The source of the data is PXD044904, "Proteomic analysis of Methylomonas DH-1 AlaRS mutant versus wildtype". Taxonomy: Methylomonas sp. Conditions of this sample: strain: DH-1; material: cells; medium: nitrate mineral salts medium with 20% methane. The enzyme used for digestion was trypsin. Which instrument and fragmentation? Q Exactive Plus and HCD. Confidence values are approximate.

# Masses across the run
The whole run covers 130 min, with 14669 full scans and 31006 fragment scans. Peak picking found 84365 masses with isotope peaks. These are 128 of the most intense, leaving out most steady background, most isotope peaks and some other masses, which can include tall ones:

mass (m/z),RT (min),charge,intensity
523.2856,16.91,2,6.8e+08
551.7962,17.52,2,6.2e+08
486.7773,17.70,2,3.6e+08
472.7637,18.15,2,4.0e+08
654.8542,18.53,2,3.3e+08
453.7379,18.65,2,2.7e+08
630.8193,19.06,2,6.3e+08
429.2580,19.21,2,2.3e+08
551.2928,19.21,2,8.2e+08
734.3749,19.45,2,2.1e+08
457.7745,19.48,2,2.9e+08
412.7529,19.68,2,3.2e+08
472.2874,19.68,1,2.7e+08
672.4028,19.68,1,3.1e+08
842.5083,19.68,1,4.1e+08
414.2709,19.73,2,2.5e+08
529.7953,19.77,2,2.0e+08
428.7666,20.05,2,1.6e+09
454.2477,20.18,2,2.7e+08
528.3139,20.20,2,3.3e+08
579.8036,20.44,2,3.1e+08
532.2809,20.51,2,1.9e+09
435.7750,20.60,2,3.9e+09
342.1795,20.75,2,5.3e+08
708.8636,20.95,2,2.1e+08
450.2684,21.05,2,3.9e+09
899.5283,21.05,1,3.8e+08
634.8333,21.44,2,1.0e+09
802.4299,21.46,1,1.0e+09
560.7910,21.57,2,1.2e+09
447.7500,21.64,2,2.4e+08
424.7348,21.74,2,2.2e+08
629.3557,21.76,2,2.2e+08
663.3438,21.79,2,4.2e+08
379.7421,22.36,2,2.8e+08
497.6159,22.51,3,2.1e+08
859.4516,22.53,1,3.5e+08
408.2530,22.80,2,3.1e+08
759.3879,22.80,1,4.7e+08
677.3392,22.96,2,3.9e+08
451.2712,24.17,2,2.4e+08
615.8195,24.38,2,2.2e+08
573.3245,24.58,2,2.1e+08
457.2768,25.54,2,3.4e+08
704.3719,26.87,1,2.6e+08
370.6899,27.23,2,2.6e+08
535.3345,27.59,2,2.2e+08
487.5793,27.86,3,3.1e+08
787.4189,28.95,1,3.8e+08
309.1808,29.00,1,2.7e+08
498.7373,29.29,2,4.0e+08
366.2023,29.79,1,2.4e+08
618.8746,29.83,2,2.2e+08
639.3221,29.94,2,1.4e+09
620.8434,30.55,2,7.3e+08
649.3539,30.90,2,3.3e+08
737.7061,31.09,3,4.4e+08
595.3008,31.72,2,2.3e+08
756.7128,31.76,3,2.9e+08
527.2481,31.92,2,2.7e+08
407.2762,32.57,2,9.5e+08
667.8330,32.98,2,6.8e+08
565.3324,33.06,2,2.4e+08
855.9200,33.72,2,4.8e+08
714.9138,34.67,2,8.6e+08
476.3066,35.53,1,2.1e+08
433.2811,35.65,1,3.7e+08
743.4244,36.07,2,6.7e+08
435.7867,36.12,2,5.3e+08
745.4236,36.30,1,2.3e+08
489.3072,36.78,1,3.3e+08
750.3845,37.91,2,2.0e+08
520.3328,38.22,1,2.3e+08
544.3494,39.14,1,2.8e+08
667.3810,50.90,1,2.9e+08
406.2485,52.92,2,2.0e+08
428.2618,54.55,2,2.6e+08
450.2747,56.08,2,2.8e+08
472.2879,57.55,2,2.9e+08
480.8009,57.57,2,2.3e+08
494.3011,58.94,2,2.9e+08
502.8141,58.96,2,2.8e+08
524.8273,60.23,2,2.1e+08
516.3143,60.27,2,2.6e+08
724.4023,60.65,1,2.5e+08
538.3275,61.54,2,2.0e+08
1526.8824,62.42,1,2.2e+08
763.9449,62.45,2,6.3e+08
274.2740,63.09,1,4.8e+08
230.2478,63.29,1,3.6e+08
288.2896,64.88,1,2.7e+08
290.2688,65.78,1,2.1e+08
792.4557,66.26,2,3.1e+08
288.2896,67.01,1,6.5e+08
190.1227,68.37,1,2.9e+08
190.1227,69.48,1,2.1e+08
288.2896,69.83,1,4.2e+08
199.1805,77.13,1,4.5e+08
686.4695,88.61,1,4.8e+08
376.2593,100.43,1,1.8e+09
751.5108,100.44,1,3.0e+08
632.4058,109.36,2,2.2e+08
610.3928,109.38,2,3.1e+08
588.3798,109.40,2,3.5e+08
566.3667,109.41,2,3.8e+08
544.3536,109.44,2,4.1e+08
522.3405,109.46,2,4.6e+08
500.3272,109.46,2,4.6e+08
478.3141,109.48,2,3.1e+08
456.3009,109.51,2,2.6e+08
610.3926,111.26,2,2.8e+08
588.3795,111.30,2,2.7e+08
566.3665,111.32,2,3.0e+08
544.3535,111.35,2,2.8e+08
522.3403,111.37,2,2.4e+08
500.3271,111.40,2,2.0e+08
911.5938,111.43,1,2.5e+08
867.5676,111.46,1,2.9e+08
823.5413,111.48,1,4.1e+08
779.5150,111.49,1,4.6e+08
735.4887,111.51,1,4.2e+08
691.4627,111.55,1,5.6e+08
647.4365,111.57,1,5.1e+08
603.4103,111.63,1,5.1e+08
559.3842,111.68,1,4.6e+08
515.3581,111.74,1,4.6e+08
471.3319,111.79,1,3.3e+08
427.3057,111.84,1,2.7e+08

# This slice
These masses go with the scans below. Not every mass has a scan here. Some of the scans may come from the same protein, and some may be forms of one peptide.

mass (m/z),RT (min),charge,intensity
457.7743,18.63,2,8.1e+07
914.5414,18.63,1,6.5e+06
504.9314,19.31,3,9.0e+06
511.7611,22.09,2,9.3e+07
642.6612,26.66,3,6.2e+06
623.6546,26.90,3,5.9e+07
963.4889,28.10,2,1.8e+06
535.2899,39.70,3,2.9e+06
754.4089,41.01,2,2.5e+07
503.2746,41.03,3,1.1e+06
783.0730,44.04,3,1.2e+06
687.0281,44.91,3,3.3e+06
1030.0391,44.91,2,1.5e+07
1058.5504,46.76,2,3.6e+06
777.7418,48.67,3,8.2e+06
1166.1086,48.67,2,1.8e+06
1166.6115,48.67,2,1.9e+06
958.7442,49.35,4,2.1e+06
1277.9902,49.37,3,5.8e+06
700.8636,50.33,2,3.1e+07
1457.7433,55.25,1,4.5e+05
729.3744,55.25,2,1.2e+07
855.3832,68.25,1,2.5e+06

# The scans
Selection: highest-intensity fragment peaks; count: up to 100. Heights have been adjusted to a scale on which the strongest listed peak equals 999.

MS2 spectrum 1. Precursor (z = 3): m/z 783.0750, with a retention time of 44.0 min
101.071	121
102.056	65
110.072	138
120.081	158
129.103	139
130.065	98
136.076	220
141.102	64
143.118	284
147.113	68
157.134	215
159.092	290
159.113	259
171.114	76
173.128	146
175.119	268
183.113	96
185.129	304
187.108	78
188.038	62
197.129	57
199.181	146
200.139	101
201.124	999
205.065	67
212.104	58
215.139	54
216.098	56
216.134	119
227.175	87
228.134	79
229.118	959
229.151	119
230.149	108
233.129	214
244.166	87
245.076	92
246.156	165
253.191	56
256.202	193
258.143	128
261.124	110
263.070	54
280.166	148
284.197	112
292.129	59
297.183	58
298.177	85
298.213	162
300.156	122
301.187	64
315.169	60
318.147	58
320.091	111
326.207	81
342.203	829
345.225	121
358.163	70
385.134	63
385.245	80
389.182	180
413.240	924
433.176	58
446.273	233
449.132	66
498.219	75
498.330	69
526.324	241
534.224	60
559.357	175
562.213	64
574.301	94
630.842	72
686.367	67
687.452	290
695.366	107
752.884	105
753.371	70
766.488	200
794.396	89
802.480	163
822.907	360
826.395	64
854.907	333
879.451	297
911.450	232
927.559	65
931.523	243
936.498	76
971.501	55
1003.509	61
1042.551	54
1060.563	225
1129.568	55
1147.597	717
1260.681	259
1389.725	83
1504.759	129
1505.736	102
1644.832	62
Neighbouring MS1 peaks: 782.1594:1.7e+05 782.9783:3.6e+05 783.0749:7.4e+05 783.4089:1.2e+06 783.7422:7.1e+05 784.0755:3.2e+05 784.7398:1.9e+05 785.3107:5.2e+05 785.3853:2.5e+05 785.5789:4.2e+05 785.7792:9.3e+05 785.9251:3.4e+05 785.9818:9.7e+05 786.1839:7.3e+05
Leading candidate: DIIAILGM[Oxidation]DELSEEDKLTVAR
Estimated probability: 99%
Assignments: Imm-E 102.056, LG-CO internal 143.118, IA-CO internal 157.134, LG internal 171.114, y1 175.119, IA internal 185.129, LT-H2O internal 197.129, II-CO internal 199.181, a2 201.124, GM[Oxidation] internal 205.065, LT internal 215.139, II internal 227.175, b2 229.118, DE internal 245.076, y2 246.156, M[Oxidation]D internal 263.070, ILG internal 284.197, IIA internal 298.213, LGM[Oxidation] internal 318.147, GM[Oxidation]D internal 320.091, b3 342.203, y3 345.225, DEL internal 358.163, a4 385.245, b4 413.240, LGM[Oxidation]D internal 433.176, y4 446.273, GM[Oxidation]DE internal 449.132, a5 498.330, b5 526.324, y5 559.357, y10(2+) 574.301, y11(2+) 630.842, y6 687.452, y12(2+) 695.366, y13(2+) 752.884, y14-CH4SO(2+) 794.396, y7 802.480, y15-CH4SO(2+) 822.907, y14(2+) 826.395, y15(2+) 854.907, y16-CH4SO(2+) 879.451, y16(2+) 911.450, y8 931.523, y18(2+) 1003.509, y9-H2O 1042.551, y9 1060.563, y10 1147.597, y11 1260.681, y12 1389.725, y13 1504.759

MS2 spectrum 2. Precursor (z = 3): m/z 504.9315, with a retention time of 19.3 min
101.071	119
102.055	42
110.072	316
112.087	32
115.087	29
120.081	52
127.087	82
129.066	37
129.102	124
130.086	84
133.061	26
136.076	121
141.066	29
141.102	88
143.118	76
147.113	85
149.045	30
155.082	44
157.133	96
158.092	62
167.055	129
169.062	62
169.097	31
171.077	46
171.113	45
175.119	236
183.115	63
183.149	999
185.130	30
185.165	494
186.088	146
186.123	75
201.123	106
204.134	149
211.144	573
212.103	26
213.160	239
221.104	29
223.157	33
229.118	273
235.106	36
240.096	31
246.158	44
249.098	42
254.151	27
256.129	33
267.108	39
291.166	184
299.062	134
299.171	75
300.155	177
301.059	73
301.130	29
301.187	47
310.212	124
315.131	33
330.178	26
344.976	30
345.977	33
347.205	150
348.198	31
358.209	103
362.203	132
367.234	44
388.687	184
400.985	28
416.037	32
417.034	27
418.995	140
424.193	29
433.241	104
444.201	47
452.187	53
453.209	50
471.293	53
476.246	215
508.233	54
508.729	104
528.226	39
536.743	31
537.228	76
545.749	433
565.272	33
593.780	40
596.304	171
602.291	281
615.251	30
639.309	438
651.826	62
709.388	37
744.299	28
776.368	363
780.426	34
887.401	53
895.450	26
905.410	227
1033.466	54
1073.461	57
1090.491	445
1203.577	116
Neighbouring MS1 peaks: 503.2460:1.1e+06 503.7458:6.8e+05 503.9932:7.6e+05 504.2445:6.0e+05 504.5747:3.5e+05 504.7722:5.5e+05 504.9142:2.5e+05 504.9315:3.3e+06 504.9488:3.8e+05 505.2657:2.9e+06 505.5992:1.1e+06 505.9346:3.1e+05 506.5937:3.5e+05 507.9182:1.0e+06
Leading candidate: PLVIGQEHYETAR
Estimated probability: 99%
Assignments: Imm-Q 101.071, Imm-E 102.055, Imm-H 110.072, Imm-R-NH3 112.087, Imm-Y 136.076, IG-CO internal 143.118, y1-NH3 158.092, IG internal 171.113, y1 175.119, a2 183.149, LV-CO internal 185.165, GQ internal 186.088, b2 211.144, LV internal 213.160, y2 246.158, EH-H2O internal 249.098, EH internal 267.108, IGQ internal 299.171, HY internal 301.130, b3 310.212, GQE internal 315.131, y3-NH3 330.178, y3 347.205, y6(2+) 388.687, y7-H2O(2+) 444.201, GQEH internal 452.187, y7(2+) 453.209, y4 476.246, y8-H2O(2+) 508.233, y8-NH3(2+) 508.729, y9-H2O(2+) 536.743, y9(2+) 545.749, y10-NH3(2+) 593.780, y10(2+) 602.291, y5 639.309, y11(2+) 651.826, y6 776.368, y7-H2O 887.401, y7 905.410, y8 1033.466, y9-NH3 1073.461, y9 1090.491, y10 1203.577

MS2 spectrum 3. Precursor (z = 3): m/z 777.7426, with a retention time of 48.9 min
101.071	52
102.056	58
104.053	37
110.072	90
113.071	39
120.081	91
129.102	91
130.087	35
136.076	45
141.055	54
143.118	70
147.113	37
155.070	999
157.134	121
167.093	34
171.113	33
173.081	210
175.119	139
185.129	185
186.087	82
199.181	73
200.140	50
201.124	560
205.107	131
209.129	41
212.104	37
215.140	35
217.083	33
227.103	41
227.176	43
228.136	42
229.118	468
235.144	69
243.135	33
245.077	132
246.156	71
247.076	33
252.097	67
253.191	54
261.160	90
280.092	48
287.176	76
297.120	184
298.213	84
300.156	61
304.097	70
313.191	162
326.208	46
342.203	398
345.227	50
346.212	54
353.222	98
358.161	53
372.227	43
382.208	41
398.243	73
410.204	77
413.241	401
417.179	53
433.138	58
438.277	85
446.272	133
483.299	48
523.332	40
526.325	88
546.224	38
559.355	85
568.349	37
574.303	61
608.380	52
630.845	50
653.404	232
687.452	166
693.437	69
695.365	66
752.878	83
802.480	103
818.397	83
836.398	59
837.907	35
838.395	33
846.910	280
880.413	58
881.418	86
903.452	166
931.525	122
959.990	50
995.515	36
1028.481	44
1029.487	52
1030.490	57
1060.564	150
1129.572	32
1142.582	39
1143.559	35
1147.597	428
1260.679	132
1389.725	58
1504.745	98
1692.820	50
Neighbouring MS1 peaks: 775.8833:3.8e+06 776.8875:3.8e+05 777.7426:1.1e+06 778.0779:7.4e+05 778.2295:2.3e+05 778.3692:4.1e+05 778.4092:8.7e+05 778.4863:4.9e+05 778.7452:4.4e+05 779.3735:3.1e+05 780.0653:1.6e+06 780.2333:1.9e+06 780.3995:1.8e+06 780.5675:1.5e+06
Against scan 1, the neutral mass is about 16.00 Da lighter. Shared peaks include that scan's y10, y10(2+), y11, y11(2+), y12, y12(2+), y13 and y13(2+). Moved by the same mass, divided by the ion's charge: scan 1's y14(2+) to 818.397, y15(2+) to 846.910, y16(2+) to 903.452, y18(2+) to 995.515.
Leading candidate: DIIAILGMDELSEEDKLTVAR
Estimated probability: 99%
Assignments: Imm-E 102.056, Imm-M 104.053, LG-CO internal 143.118, IA-CO internal 157.134, LG internal 171.113, y1 175.119, IA internal 185.129, II-CO internal 199.181, a2 201.124, LT internal 215.140, SE internal 217.083, II internal 227.176, b2 229.118, EL internal 243.135, DE internal 245.077, y2 246.156, MD internal 247.076, IIA internal 298.213, GMD internal 304.097, b3 342.203, y3 345.227, DEL internal 358.161, b4 413.241, LGMD internal 417.179, GMDE internal 433.138, y4 446.272, b5 526.325, y5 559.355, y10(2+) 574.303, y11(2+) 630.845, y6 687.452, y12(2+) 695.365, y13(2+) 752.878, y7 802.480, y14(2+) 818.397, y15-H2O(2+) 837.907, y15-NH3(2+) 838.395, y15(2+) 846.910, y16(2+) 903.452, y8 931.525, y17(2+) 959.990, y18(2+) 995.515, y9 1060.564, y10 1147.597, y11 1260.679, y12 1389.725, y13 1504.745, y15 1692.820

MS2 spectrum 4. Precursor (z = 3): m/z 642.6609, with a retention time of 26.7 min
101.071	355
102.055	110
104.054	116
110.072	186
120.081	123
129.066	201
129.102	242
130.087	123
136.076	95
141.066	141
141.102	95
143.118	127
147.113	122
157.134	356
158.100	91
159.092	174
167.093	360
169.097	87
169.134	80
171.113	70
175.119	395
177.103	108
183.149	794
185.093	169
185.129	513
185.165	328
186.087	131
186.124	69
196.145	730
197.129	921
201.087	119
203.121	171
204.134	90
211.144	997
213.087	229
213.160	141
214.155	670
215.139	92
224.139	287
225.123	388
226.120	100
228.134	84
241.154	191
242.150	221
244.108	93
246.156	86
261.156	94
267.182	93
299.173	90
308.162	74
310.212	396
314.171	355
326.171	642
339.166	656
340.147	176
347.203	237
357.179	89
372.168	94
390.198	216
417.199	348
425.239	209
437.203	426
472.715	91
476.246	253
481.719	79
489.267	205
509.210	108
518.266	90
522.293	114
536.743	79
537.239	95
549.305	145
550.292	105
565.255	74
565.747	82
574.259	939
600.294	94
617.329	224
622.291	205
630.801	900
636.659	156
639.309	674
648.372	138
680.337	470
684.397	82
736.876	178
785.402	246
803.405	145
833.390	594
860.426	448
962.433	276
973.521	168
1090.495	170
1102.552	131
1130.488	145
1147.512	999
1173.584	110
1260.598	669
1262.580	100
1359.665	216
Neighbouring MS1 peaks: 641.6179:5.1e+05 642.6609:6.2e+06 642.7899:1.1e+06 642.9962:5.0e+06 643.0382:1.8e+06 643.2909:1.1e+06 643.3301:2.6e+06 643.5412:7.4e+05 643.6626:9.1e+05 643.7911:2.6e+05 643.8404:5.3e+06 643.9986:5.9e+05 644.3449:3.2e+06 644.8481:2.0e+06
Compared with scan 2, this peptide measures about 413.19 Da heavier. Shared peaks include scan 2's y1, y2, y3, y4 and y5.
Leading candidate: QLDPLVIGQEH[Carbamidomethyl]YETAR
Estimated probability: 90%
Assignments: a1 101.071, Imm-E 102.055, Imm-H 110.072, Imm-Y 136.076, IG-CO internal 143.118, IG internal 171.113, y1 175.119, PL-CO internal 183.149, DP-CO internal 185.093, LV-CO internal 185.165, GQ internal 186.087, PL internal 211.144, DP internal 213.087, LV internal 213.160, a2 214.155, b2-H2O 224.139, b2-NH3 225.123, b2 242.150, y2 246.156, IGQ internal 299.173, PLV internal 310.212, LDP internal 326.171, b3-H2O 339.166, b3-NH3 340.147, y3 347.203, b3 357.179, y6(2+) 417.199, DPLV internal 425.239, b4-NH3 437.203, y7-H2O(2+) 472.715, y4 476.246, y7(2+) 481.719, GQEH[Carbamidomethyl] internal 509.210, y8-H2O(2+) 536.743, y8-NH3(2+) 537.239, b5-H2O 549.305, b5-NH3 550.292, y9-H2O(2+) 565.255, y9-NH3(2+) 565.747, y9(2+) 574.259, y10(2+) 630.801, prec-H2O(3+) 636.659, y5 639.309, b6-H2O 648.372, y11(2+) 680.337, y12(2+) 736.876, y13(2+) 785.402, y6 833.390, y7 962.433, y8 1090.495, y9-NH3 1130.488, y9 1147.512, y10 1260.598, y11 1359.665

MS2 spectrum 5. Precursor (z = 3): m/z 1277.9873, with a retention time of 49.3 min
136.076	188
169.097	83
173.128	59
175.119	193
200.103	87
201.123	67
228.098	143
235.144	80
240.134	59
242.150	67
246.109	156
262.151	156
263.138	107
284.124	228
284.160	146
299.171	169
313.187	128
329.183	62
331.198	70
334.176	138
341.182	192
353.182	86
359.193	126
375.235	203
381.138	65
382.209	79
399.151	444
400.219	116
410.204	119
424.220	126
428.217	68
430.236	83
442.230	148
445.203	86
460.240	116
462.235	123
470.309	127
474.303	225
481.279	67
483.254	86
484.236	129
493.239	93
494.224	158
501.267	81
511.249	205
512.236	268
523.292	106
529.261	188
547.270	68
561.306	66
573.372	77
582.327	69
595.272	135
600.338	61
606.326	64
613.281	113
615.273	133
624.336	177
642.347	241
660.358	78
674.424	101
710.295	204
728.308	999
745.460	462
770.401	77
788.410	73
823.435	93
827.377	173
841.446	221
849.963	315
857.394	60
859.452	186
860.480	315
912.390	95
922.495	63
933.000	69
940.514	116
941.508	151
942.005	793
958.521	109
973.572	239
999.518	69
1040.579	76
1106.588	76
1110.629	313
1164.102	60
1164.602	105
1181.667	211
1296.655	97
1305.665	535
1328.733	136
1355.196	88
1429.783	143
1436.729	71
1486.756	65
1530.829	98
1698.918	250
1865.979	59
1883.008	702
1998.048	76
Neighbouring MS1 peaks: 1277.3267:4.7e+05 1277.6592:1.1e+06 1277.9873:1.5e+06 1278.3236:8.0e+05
Leading candidate: TGSITSIQAVYVPADDLTDPSPATTFAHLDATVVLSR isolated at M+2
Estimated probability: 99%
Assignments: Imm-Y 136.076, PA internal 169.097, SI-CO internal 173.128, y1 175.119, QA internal 200.103, SI internal 201.123, b3-H2O 228.098, VY-CO internal 235.144, IQ internal 242.150, b3 246.109, y2 262.151, VY internal 263.138, PAD internal 284.124, QAV internal 299.171, IQA internal 313.187, SIQ internal 329.183, a4 331.198, AVY internal 334.176, b4-H2O 341.182, PSPA internal 353.182, b4 359.193, y3 375.235, PADD internal 399.151, SIQA internal 400.219, b5-H2O 442.230, b5 460.240, QAVY internal 462.235, y4 474.303, PADDL internal 512.236, b6-H2O 529.261, b6 547.270, y5 573.372, y11-H2O(2+) 582.327, PADDLT internal 613.281, b7-H2O 642.347, b7 660.358, y6 674.424, y7 745.460, b8-H2O 770.401, b8 788.410, b9-H2O 841.446, y16(2+) 849.963, b9 859.452, y8 860.480, y18-H2O(2+) 933.000, b10-H2O 940.514, y18(2+) 942.005, b10 958.521, y9 973.572, y19(2+) 999.518, y21(2+) 1106.588, y10 1110.629, y22(2+) 1164.102, y22(2+)+i 1164.602, y11 1181.667, y25-H2O(2+) 1296.655, y25(2+) 1305.665, y12 1328.733, y26(2+) 1355.196, y13 1429.783, y27(2+) 1436.729, b15-NH3 1486.756, y14 1530.829, y16 1698.918, y18-NH3 1865.979, y18 1883.008

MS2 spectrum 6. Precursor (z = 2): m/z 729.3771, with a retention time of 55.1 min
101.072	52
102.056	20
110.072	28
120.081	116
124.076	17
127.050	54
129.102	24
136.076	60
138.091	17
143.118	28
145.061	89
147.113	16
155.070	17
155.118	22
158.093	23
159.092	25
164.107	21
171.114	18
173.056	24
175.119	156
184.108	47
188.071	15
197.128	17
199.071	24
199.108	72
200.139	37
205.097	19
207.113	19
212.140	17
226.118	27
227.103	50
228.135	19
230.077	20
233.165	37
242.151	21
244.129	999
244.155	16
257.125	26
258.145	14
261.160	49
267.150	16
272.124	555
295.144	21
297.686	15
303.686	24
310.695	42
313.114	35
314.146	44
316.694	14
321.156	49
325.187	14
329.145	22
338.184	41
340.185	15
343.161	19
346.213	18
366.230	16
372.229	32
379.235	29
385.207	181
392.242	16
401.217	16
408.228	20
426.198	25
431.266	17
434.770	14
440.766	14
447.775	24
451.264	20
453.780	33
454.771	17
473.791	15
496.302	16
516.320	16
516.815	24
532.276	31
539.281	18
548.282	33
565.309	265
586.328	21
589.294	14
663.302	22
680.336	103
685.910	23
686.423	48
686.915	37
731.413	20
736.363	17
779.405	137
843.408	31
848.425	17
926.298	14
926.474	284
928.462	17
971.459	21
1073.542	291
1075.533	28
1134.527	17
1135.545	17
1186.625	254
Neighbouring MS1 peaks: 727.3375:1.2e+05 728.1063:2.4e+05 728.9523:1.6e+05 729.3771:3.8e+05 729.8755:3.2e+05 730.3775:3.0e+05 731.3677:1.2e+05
Leading candidate: [Carbamidomethyl]-DVLFFVDNIYR
Estimated probability: 85%
Assignments: Imm-F 120.081, Imm-Y 136.076, a1 145.061, y1-NH3 158.093, b1 173.056, y1 175.119, NI-CO internal 200.139, NI internal 228.135, DN internal 230.077, LF-CO internal 233.165, a2 244.129, LF internal 261.160, FF-CO internal 267.150, b2 272.124, FF internal 295.144, y2-NH3 321.156, VDN internal 329.145, y2 338.184, DNI internal 343.161, b3 385.207, LFF internal 408.228, y3 451.264, b4 532.276, y4-NH3 548.282, y4 565.309, y5 680.336, y6 779.405, y7 926.474, y8 1073.542, y9 1186.625

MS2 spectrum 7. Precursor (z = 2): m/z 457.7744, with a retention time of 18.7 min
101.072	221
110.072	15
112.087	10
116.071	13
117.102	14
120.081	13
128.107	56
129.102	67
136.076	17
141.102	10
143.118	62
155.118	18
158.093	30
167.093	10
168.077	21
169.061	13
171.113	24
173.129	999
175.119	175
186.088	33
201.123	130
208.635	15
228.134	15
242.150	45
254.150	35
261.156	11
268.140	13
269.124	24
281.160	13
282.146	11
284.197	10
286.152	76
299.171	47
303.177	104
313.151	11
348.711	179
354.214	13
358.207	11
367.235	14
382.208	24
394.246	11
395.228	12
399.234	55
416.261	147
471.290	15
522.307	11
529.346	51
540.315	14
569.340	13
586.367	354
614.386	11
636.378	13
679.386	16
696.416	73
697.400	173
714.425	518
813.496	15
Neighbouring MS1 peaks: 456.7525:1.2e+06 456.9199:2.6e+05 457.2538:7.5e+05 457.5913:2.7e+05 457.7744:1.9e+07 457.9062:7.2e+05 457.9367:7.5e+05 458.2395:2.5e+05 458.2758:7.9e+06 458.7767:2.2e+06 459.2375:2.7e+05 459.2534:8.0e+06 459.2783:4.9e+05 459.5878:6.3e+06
Leading candidate: TVQGILQR
Estimated probability: 99%
Assignments: Imm-Q 101.072, Imm-R-NH3 112.087, GI-CO internal 143.118, y1-NH3 158.093, GI internal 171.113, a2 173.129, y1 175.119, QG internal 186.088, b2 201.123, VQ internal 228.134, LQ internal 242.150, GIL internal 284.197, y2-NH3 286.152, QGI internal 299.171, y2 303.177, y3-NH3 399.234, y3 416.261, y4 529.346, y5-NH3 569.340, y5 586.367, y6-NH3 697.400, y6 714.425, y7 813.496

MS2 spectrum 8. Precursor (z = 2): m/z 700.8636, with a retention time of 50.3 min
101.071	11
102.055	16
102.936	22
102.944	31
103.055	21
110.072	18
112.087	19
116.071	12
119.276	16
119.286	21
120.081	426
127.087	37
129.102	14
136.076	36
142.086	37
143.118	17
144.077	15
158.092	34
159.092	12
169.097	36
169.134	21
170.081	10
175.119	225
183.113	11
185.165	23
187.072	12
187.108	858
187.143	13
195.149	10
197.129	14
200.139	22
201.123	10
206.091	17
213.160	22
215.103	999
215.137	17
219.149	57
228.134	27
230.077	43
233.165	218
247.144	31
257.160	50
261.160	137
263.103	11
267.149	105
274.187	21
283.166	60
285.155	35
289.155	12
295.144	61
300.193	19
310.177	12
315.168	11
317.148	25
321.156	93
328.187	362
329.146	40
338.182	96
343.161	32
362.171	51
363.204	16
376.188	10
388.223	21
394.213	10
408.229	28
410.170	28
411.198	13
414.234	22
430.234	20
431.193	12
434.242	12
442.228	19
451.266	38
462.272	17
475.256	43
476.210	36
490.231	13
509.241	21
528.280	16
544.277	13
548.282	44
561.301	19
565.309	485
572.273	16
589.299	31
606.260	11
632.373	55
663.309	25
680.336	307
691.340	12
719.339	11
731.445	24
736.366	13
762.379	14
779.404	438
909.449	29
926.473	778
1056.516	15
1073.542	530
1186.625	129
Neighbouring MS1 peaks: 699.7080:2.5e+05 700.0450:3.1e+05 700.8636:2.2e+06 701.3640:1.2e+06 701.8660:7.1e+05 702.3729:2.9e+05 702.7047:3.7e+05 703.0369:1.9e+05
Against scan 6, the neutral mass is about 57.03 Da lighter. Recurring here: that scan's y2, y3, y4, y5, y6, y7, y8 and y9. Shifted by that mass: that scan's b2 to 215.103, b3 to 328.187, b4 to 475.256.
Leading candidate: DVLFFVDNIYR
Estimated probability: 99%
Assignments: Imm-R-NH3 112.087, Imm-F 120.081, Imm-Y 136.076, y1-NH3 158.092, y1 175.119, VL-CO internal 185.165, a2 187.108, NI-CO internal 200.139, VL internal 213.160, b2 215.103, FV-CO internal 219.149, NI internal 228.134, DN internal 230.077, LF-CO internal 233.165, FV internal 247.144, LF internal 261.160, FF-CO internal 267.149, FF internal 295.144, a3 300.193, b3-H2O 310.177, y2-NH3 321.156, b3 328.187, VDN internal 329.146, y2 338.182, DNI internal 343.161, FVD internal 362.171, FFV internal 394.213, LFF internal 408.229, y3-NH3 434.242, VDNI internal 442.228, y3 451.266, b4 475.256, FFVD internal 509.241, y4-NH3 548.282, y4 565.309, y5-NH3 663.309, y5 680.336, y6-NH3 762.379, y6 779.404, y7-NH3 909.449, y7 926.473, y8-NH3 1056.516, y8 1073.542, y9 1186.625

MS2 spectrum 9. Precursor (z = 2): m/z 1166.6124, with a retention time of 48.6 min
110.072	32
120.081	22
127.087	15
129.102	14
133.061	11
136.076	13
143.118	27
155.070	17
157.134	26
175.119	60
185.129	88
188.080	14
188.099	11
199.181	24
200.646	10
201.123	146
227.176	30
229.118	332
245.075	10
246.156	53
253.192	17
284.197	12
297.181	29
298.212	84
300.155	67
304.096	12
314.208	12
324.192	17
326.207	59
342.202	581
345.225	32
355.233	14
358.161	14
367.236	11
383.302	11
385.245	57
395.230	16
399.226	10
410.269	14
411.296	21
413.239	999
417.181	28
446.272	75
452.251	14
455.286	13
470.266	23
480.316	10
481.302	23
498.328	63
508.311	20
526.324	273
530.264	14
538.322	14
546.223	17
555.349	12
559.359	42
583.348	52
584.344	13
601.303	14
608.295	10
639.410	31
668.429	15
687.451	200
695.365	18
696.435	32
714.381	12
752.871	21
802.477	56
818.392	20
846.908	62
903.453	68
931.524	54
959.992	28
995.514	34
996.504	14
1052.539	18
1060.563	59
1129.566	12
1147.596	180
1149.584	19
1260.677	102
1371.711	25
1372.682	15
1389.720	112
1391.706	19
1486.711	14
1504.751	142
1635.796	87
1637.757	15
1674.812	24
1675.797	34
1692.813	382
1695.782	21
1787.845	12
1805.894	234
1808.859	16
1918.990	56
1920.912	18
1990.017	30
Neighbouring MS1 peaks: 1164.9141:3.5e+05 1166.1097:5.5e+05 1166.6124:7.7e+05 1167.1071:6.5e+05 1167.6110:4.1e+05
Leading candidate: DIIAILGMDELSEEDKLTVAR isolated at M+1
Estimated probability: 99%
Assignments: IA-CO internal 157.134, y1 175.119, IA internal 185.129, II-CO internal 199.181, a2 201.123, II internal 227.176, b2 229.118, DE internal 245.075, y2 246.156, ILG internal 284.197, IIA internal 298.212, GMD internal 304.096, a3 314.208, b3-H2O 324.192, b3 342.202, y3 345.225, AILG internal 355.233, DEL internal 358.161, a4 385.245, b4-H2O 395.230, IIAI internal 411.296, b4 413.239, LGMD internal 417.181, y4 446.272, a5 498.328, b5-H2O 508.311, b5 526.324, y5 559.359, b6 639.410, y6 687.451, y12(2+) 695.365, b7 696.435, y13(2+) 752.871, y7 802.477, y14(2+) 818.392, y15(2+) 846.908, y16(2+) 903.453, y8 931.524, y17(2+) 959.992, y18(2+) 995.514, y9 1060.563, y10 1147.596, y11 1260.677, y12-H2O 1371.711, y12 1389.720, y13 1504.751, y14 1635.796, y15-H2O 1674.812, y15-NH3 1675.797, y15 1692.813, y16 1805.894, y17 1918.990, y18 1990.017

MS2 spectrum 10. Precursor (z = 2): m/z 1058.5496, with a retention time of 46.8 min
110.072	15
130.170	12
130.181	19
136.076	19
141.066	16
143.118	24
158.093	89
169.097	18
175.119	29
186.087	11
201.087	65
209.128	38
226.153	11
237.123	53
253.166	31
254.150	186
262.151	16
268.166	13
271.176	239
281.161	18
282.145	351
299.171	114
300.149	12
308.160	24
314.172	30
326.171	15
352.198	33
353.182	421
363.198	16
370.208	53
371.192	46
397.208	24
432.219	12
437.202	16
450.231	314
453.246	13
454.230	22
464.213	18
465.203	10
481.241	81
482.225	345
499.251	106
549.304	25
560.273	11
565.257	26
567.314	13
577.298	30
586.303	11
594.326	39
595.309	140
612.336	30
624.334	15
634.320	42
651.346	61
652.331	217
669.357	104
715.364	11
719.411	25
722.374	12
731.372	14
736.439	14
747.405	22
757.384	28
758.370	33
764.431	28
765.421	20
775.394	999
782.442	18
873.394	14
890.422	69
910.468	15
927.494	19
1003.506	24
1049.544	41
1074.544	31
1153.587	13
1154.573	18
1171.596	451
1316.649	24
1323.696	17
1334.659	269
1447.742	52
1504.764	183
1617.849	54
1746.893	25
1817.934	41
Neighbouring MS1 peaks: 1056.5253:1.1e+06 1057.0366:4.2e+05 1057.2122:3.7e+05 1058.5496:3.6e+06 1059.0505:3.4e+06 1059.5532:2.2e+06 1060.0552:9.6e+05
Leading candidate: not identified

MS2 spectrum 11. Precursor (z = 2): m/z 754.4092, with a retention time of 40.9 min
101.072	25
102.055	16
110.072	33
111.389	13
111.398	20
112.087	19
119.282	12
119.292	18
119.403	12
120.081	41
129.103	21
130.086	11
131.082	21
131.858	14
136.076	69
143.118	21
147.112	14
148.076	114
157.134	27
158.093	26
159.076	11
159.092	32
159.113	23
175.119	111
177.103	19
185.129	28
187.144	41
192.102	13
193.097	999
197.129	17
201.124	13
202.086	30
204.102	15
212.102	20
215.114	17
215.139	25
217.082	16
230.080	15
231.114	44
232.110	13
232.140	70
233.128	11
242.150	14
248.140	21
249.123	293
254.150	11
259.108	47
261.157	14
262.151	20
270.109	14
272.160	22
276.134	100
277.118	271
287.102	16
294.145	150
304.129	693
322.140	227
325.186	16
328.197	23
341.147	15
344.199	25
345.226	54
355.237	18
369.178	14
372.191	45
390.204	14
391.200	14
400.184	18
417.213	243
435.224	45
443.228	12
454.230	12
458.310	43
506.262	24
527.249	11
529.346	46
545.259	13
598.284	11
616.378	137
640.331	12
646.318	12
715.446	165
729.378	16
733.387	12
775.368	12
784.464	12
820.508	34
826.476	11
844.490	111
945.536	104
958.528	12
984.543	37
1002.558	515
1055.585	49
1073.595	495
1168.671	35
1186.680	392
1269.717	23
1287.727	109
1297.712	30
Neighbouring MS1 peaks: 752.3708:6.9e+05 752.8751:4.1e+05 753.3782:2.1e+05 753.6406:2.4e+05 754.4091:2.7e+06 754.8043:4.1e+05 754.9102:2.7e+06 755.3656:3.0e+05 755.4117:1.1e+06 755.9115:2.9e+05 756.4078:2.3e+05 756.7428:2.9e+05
Leading candidate: [Carbamidomethyl]-YTLAGTEVSALLGR
Estimated probability: 85%
Assignments: Imm-E 102.055, Imm-R-NH3 112.087, GT-CO internal 131.082, Imm-Y 136.076, LA-CO internal 157.134, y1-NH3 158.093, GT internal 159.076, y1 175.119, LA internal 185.129, TL-CO internal 187.144, a1 193.097, TL-H2O internal 197.129, y2-NH3 215.114, TL internal 215.139, y2 232.140, LAG internal 242.150, SAL-H2O internal 254.150, SAL internal 272.160, a2 294.145, b2-H2O 304.129, b2 322.140, y3-NH3 328.197, y3 345.226, ALLG internal 355.237, b3-H2O 417.213, b3 435.224, y4 458.310, b4 506.262, y5 529.346, y6 616.378, b6-H2O 646.318, y7 715.446, b7-H2O 775.368, y8-H2O 826.476, y8 844.490, y9 945.536, y10-H2O 984.543, y10 1002.558, y11-H2O 1055.585, y11 1073.595, y12-H2O 1168.671, y12 1186.680, y13-H2O 1269.717, y13 1287.727

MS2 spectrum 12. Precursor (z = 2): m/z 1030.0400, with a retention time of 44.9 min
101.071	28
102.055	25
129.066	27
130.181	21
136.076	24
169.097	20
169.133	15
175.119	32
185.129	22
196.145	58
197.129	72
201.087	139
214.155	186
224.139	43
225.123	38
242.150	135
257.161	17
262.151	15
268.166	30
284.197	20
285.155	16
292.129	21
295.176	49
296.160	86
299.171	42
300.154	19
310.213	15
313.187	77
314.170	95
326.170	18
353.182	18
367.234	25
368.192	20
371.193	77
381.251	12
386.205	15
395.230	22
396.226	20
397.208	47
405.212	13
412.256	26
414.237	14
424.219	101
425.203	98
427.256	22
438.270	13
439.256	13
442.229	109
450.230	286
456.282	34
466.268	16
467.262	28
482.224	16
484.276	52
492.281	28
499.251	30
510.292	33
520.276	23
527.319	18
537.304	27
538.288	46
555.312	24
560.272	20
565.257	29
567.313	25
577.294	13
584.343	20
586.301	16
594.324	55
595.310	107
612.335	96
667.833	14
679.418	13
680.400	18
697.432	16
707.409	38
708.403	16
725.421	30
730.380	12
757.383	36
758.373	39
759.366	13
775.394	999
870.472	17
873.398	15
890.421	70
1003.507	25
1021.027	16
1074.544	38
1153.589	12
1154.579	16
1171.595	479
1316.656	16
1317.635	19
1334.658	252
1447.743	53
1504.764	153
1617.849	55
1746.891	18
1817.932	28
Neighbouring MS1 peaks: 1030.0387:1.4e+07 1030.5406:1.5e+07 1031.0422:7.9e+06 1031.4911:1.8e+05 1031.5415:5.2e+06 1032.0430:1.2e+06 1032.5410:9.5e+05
Leading candidate: QIAELGIYPAIDPLDSTSR
Estimated probability: 99%
Assignments: a1 101.071, Imm-E 102.055, Imm-Y 136.076, PA internal 169.097, y1 175.119, IA internal 185.129, AE internal 201.087, a2 214.155, b2-H2O 224.139, b2-NH3 225.123, b2 242.150, y2 262.151, LGI internal 284.197, b3-H2O 295.176, b3-NH3 296.160, ELG internal 300.154, b3 313.187, IAE internal 314.170, IDP internal 326.170, AELG internal 371.193, PAID internal 397.208, a4 414.237, b4-H2O 424.219, b4-NH3 425.203, IAEL internal 427.256, IDPL internal 439.256, b4 442.229, y4 450.230, a5 527.319, b5-H2O 537.304, b5-NH3 538.288, b5 555.312, y5 565.257, y11-H2O(2+) 577.294, a6 584.343, y11(2+) 586.301, b6-H2O 594.324, b6-NH3 595.310, b6 612.335, y12(2+) 667.833, b7-H2O 707.409, b7 725.421, y7-H2O 757.383, y7-NH3 758.373, y7 775.394, b8-H2O 870.472, y8-NH3 873.398, y8 890.421, y9 1003.507, prec-H2O(2+) 1021.027, y10 1074.544, y11-H2O 1153.589, y11-NH3 1154.579, y11 1171.595, y12-H2O 1316.656, y12-NH3 1317.635, y12 1334.658, y13 1447.743, y14 1504.764, y15 1617.849, y16 1746.891, y17 1817.932

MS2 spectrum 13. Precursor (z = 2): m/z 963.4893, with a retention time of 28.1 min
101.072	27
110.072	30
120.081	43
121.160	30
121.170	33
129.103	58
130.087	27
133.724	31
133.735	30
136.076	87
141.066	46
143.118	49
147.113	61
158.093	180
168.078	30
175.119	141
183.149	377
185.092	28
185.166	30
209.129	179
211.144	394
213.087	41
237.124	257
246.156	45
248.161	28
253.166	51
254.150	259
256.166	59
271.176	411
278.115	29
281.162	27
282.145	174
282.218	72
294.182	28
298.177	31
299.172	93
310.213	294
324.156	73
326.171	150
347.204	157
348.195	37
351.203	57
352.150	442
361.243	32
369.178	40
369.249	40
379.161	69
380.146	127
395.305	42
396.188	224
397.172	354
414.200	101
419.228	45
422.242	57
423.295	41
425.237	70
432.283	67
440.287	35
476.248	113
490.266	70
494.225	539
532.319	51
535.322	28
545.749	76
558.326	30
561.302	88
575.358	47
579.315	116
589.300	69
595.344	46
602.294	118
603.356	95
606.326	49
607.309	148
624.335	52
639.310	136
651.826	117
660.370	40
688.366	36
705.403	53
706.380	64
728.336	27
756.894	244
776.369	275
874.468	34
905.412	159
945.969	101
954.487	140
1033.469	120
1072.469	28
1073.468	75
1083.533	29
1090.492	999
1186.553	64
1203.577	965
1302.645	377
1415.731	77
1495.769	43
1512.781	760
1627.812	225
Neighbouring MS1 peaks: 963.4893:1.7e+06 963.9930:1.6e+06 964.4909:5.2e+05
Leading candidate: unknown

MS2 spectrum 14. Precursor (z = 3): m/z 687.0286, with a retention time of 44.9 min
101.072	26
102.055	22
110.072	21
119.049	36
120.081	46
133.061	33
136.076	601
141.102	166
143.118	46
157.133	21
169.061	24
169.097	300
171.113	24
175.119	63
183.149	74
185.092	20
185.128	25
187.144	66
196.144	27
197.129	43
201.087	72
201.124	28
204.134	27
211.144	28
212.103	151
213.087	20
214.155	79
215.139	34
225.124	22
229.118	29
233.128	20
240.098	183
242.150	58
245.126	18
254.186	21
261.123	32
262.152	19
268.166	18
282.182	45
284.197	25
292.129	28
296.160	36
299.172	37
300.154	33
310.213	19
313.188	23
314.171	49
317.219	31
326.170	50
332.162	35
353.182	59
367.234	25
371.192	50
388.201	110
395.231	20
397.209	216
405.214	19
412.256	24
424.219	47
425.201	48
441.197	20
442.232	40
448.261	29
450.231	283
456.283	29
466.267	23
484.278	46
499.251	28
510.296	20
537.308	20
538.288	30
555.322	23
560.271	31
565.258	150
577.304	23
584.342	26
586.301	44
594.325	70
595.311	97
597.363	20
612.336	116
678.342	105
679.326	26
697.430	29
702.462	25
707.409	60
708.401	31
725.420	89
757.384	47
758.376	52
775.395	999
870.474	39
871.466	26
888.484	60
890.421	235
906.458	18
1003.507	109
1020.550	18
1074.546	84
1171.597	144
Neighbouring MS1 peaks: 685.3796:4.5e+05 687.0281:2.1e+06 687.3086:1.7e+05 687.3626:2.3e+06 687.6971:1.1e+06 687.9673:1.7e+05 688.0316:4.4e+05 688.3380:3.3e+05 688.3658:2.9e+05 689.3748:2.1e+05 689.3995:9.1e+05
Same neutral mass as scan 12, in a different charge state and at about the same time. The peaks in common include scan 12's y4, y5, y7, y8, y9, y10, y11 and y11(2+).
Leading candidate: QIAELGIYPAIDPLDSTSR
Estimated probability: 99%
Assignments: a1 101.072, Imm-E 102.055, Imm-Y 136.076, PA-CO internal 141.102, LG-CO internal 143.118, IA-CO internal 157.133, PA internal 169.097, LG internal 171.113, y1 175.119, PL-CO internal 183.149, DP-CO internal 185.092, IA internal 185.128, AE internal 201.087, ID-CO internal 201.124, PL internal 211.144, DP internal 213.087, a2 214.155, b2-NH3 225.124, ID internal 229.118, YP-CO internal 233.128, b2 242.150, y2-NH3 245.126, YP internal 261.123, y2 262.152, PAI internal 282.182, LGI internal 284.197, b3-NH3 296.160, ELG internal 300.154, b3 313.188, IAE internal 314.171, IDP internal 326.170, YPA internal 332.162, AELG internal 371.192, y7(2+) 388.201, PAID internal 397.209, b4-H2O 424.219, b4-NH3 425.201, DPLD internal 441.197, b4 442.232, y4 450.231, b5-H2O 537.308, b5-NH3 538.288, y5 565.258, a6 584.342, y11(2+) 586.301, b6-H2O 594.325, b6-NH3 595.311, b6 612.336, y6 678.342, b7-H2O 707.409, b7 725.420, y7-H2O 757.384, y7-NH3 758.376, y7 775.395, b8-H2O 870.474, b8-NH3 871.466, b8 888.484, y8 890.421, y9 1003.507, y10 1074.546, y11 1171.597

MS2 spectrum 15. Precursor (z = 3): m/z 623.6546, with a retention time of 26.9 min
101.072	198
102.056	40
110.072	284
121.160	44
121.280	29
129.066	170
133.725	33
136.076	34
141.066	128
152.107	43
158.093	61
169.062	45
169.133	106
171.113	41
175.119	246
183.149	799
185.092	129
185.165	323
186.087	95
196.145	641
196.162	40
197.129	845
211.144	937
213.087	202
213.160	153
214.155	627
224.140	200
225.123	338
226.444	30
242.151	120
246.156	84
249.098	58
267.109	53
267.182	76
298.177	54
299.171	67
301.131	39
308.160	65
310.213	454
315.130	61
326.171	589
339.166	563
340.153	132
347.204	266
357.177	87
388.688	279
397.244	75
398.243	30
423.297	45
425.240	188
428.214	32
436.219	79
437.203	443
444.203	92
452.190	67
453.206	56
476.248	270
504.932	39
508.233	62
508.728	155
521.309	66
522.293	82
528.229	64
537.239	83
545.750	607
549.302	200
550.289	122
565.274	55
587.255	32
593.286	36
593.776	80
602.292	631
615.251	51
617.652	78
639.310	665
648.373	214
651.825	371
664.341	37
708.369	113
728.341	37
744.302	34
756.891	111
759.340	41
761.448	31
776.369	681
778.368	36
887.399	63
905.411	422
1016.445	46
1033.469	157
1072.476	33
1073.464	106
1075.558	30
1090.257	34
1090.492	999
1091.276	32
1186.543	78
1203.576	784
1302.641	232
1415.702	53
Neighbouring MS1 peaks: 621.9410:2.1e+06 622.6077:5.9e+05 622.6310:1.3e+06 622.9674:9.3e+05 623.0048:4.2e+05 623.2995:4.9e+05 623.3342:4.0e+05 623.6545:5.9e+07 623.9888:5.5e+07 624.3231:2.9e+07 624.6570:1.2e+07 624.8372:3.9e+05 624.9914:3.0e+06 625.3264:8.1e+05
Compared with scan 4, this peptide measures about 57.02 Da lighter. The peaks in common include that scan's b2, b3, y1, y2, y3, y4 and y5. Moved by the same mass, divided by the ion's charge: scan 4's y6 to 776.369, y6(2+) to 388.688, y7 to 905.411, y7(2+) to 453.206, y8 to 1033.469.
Leading candidate: QLDPLVIGQEHYETAR
Estimated probability: 99%
Assignments: a1 101.072, Imm-E 102.056, Imm-H 110.072, Imm-Y 136.076, y1-NH3 158.093, IG internal 171.113, y1 175.119, PL-CO internal 183.149, DP-CO internal 185.092, LV-CO internal 185.165, GQ internal 186.087, PL internal 211.144, DP internal 213.087, LV internal 213.160, a2 214.155, b2-H2O 224.140, b2-NH3 225.123, b2 242.151, y2 246.156, EH-H2O internal 249.098, EH internal 267.109, IGQ internal 299.171, HY internal 301.131, PLV internal 310.213, GQE internal 315.130, LDP internal 326.171, b3-H2O 339.166, b3-NH3 340.153, y3 347.204, b3 357.177, y6(2+) 388.688, VIGQ internal 398.243, PLVI internal 423.297, DPLV internal 425.240, IGQE internal 428.214, b4-H2O 436.219, b4-NH3 437.203, y7-H2O(2+) 444.203, GQEH internal 452.190, y7(2+) 453.206, y4 476.248, y13(3+) 504.932, y8-H2O(2+) 508.233, y8-NH3(2+) 508.728, y9-NH3(2+) 537.239, y9(2+) 545.750, b5-H2O 549.302, b5-NH3 550.289, y10-H2O(2+) 593.286, y10-NH3(2+) 593.776, y10(2+) 602.292, prec-H2O(3+) 617.652, y5 639.310, b6-H2O 648.373, y11(2+) 651.825, y12(2+) 708.369, y13(2+) 756.891, y6-NH3 759.340, y6 776.369, y7-H2O 887.399, y7 905.411, y8-NH3 1016.445, y8 1033.469, y9-H2O 1072.476, y9-NH3 1073.464, y9 1090.492, y10-NH3 1186.543, y10 1203.576, y11 1302.641

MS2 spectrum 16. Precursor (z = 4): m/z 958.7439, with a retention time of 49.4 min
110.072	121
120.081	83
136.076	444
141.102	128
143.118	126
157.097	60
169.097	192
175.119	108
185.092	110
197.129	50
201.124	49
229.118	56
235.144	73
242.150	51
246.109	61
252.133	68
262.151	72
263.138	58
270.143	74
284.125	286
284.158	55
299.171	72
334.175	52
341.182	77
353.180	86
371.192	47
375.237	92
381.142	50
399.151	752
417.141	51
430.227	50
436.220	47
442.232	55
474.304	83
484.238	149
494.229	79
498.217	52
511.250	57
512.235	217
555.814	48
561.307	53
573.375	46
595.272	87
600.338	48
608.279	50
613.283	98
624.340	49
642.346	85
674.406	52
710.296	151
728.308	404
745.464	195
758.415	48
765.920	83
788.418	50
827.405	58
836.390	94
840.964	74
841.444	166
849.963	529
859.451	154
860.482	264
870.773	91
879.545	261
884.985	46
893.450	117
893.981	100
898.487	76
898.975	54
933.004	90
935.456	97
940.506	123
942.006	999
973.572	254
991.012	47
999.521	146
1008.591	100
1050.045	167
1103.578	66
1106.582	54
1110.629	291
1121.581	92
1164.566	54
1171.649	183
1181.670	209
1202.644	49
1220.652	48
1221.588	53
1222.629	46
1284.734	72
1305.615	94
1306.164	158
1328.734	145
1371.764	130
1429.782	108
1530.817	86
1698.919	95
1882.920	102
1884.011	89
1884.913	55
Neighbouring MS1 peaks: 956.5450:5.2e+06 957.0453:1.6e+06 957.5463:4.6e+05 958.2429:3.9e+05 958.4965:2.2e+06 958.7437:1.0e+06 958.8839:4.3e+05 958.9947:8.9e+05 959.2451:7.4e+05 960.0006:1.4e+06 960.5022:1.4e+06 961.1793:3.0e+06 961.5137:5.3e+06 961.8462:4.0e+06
Leading candidate: TGSITSIQAVYVPADDLTDPSPATTFAHLDATVVLSR isolated at M+2
Estimated probability: 99%
Assignments: Imm-H 110.072, Imm-F 120.081, Imm-Y 136.076, PA-CO internal 141.102, PS-CO internal 157.097, PA internal 169.097, y1 175.119, PS internal 185.092, VP internal 197.129, SI internal 201.124, DL internal 229.118, VY-CO internal 235.144, IQ internal 242.150, b3 246.109, PAT-H2O internal 252.133, y2 262.151, VY internal 263.138, PAT internal 270.143, PAD internal 284.125, QAV internal 299.171, AVY internal 334.175, b4-H2O 341.182, PSPA internal 353.180, PATT internal 371.192, y3 375.237, PADD internal 399.151, TSIQ internal 430.227, b5-H2O 442.232, y4 474.304, PADDL internal 512.235, y10(2+) 555.814, y5 573.375, PADDLT internal 613.283, b7-H2O 642.346, y7 745.464, y14(2+) 765.920, b8 788.418, y16-H2O(2+) 840.964, b9-H2O 841.444, y16(2+) 849.963, b9 859.451, y8 860.482, y25(3+) 870.773, y18-H2O(2+) 933.004, b10-H2O 940.506, y18(2+) 942.006, y9 973.572, y19-NH3(2+) 991.012, y19(2+) 999.521, y20(2+) 1050.045, b11-H2O 1103.578, y21(2+) 1106.582, y10 1110.629, b11 1121.581, y11 1181.670, b12-H2O 1202.644, b12 1220.652, y12 1328.734, y13 1429.782, y14 1530.817, y16 1698.919

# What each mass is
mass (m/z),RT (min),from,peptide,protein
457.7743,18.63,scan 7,TVQGILQR,atpD
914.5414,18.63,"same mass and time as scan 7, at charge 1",TVQGILQR,atpD
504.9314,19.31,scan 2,PLVIGQEHYETAR,atpD
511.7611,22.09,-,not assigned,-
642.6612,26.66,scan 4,QLDPLVIGQEH[Carbamidomethyl]YETAR,atpD
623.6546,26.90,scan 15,QLDPLVIGQEHYETAR,atpD
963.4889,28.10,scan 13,not assigned,-
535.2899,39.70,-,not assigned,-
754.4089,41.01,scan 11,[Carbamidomethyl]-YTLAGTEVSALLGR,atpD
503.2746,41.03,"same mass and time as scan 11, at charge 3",[Carbamidomethyl]-YTLAGTEVSALLGR,atpD
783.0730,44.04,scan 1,DIIAILGM[Oxidation]DELSEEDKLTVAR,atpD
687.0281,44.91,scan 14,QIAELGIYPAIDPLDSTSR,atpD
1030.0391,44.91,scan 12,QIAELGIYPAIDPLDSTSR,atpD
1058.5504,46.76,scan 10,not assigned,-
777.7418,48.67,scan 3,DIIAILGMDELSEEDKLTVAR,atpD
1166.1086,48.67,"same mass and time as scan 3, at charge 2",DIIAILGMDELSEEDKLTVAR,atpD
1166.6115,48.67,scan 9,DIIAILGMDELSEEDKLTVAR isolated at M+1,atpD
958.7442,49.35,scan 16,TGSITSIQAVYVPADDLTDPSPATTFAHLDATVVLSR isolated at M+2,atpD
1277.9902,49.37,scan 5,TGSITSIQAVYVPADDLTDPSPATTFAHLDATVVLSR isolated at M+2,atpD
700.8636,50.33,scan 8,DVLFFVDNIYR,atpD
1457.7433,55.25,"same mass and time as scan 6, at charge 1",[Carbamidomethyl]-DVLFFVDNIYR,atpD
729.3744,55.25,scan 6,[Carbamidomethyl]-DVLFFVDNIYR,atpD
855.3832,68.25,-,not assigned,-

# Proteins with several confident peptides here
- Scans 1, 2, 3, 4, 5, 6, 7, 8, 9, 11, 12, 14, 15 and 16: 8 peptides of ATP synthase subunit beta (atpD, A0A291IDZ8, Methylomonas koyamae). These scans cover residues 234-258, 285-364 and 370-390 of its 457 residues.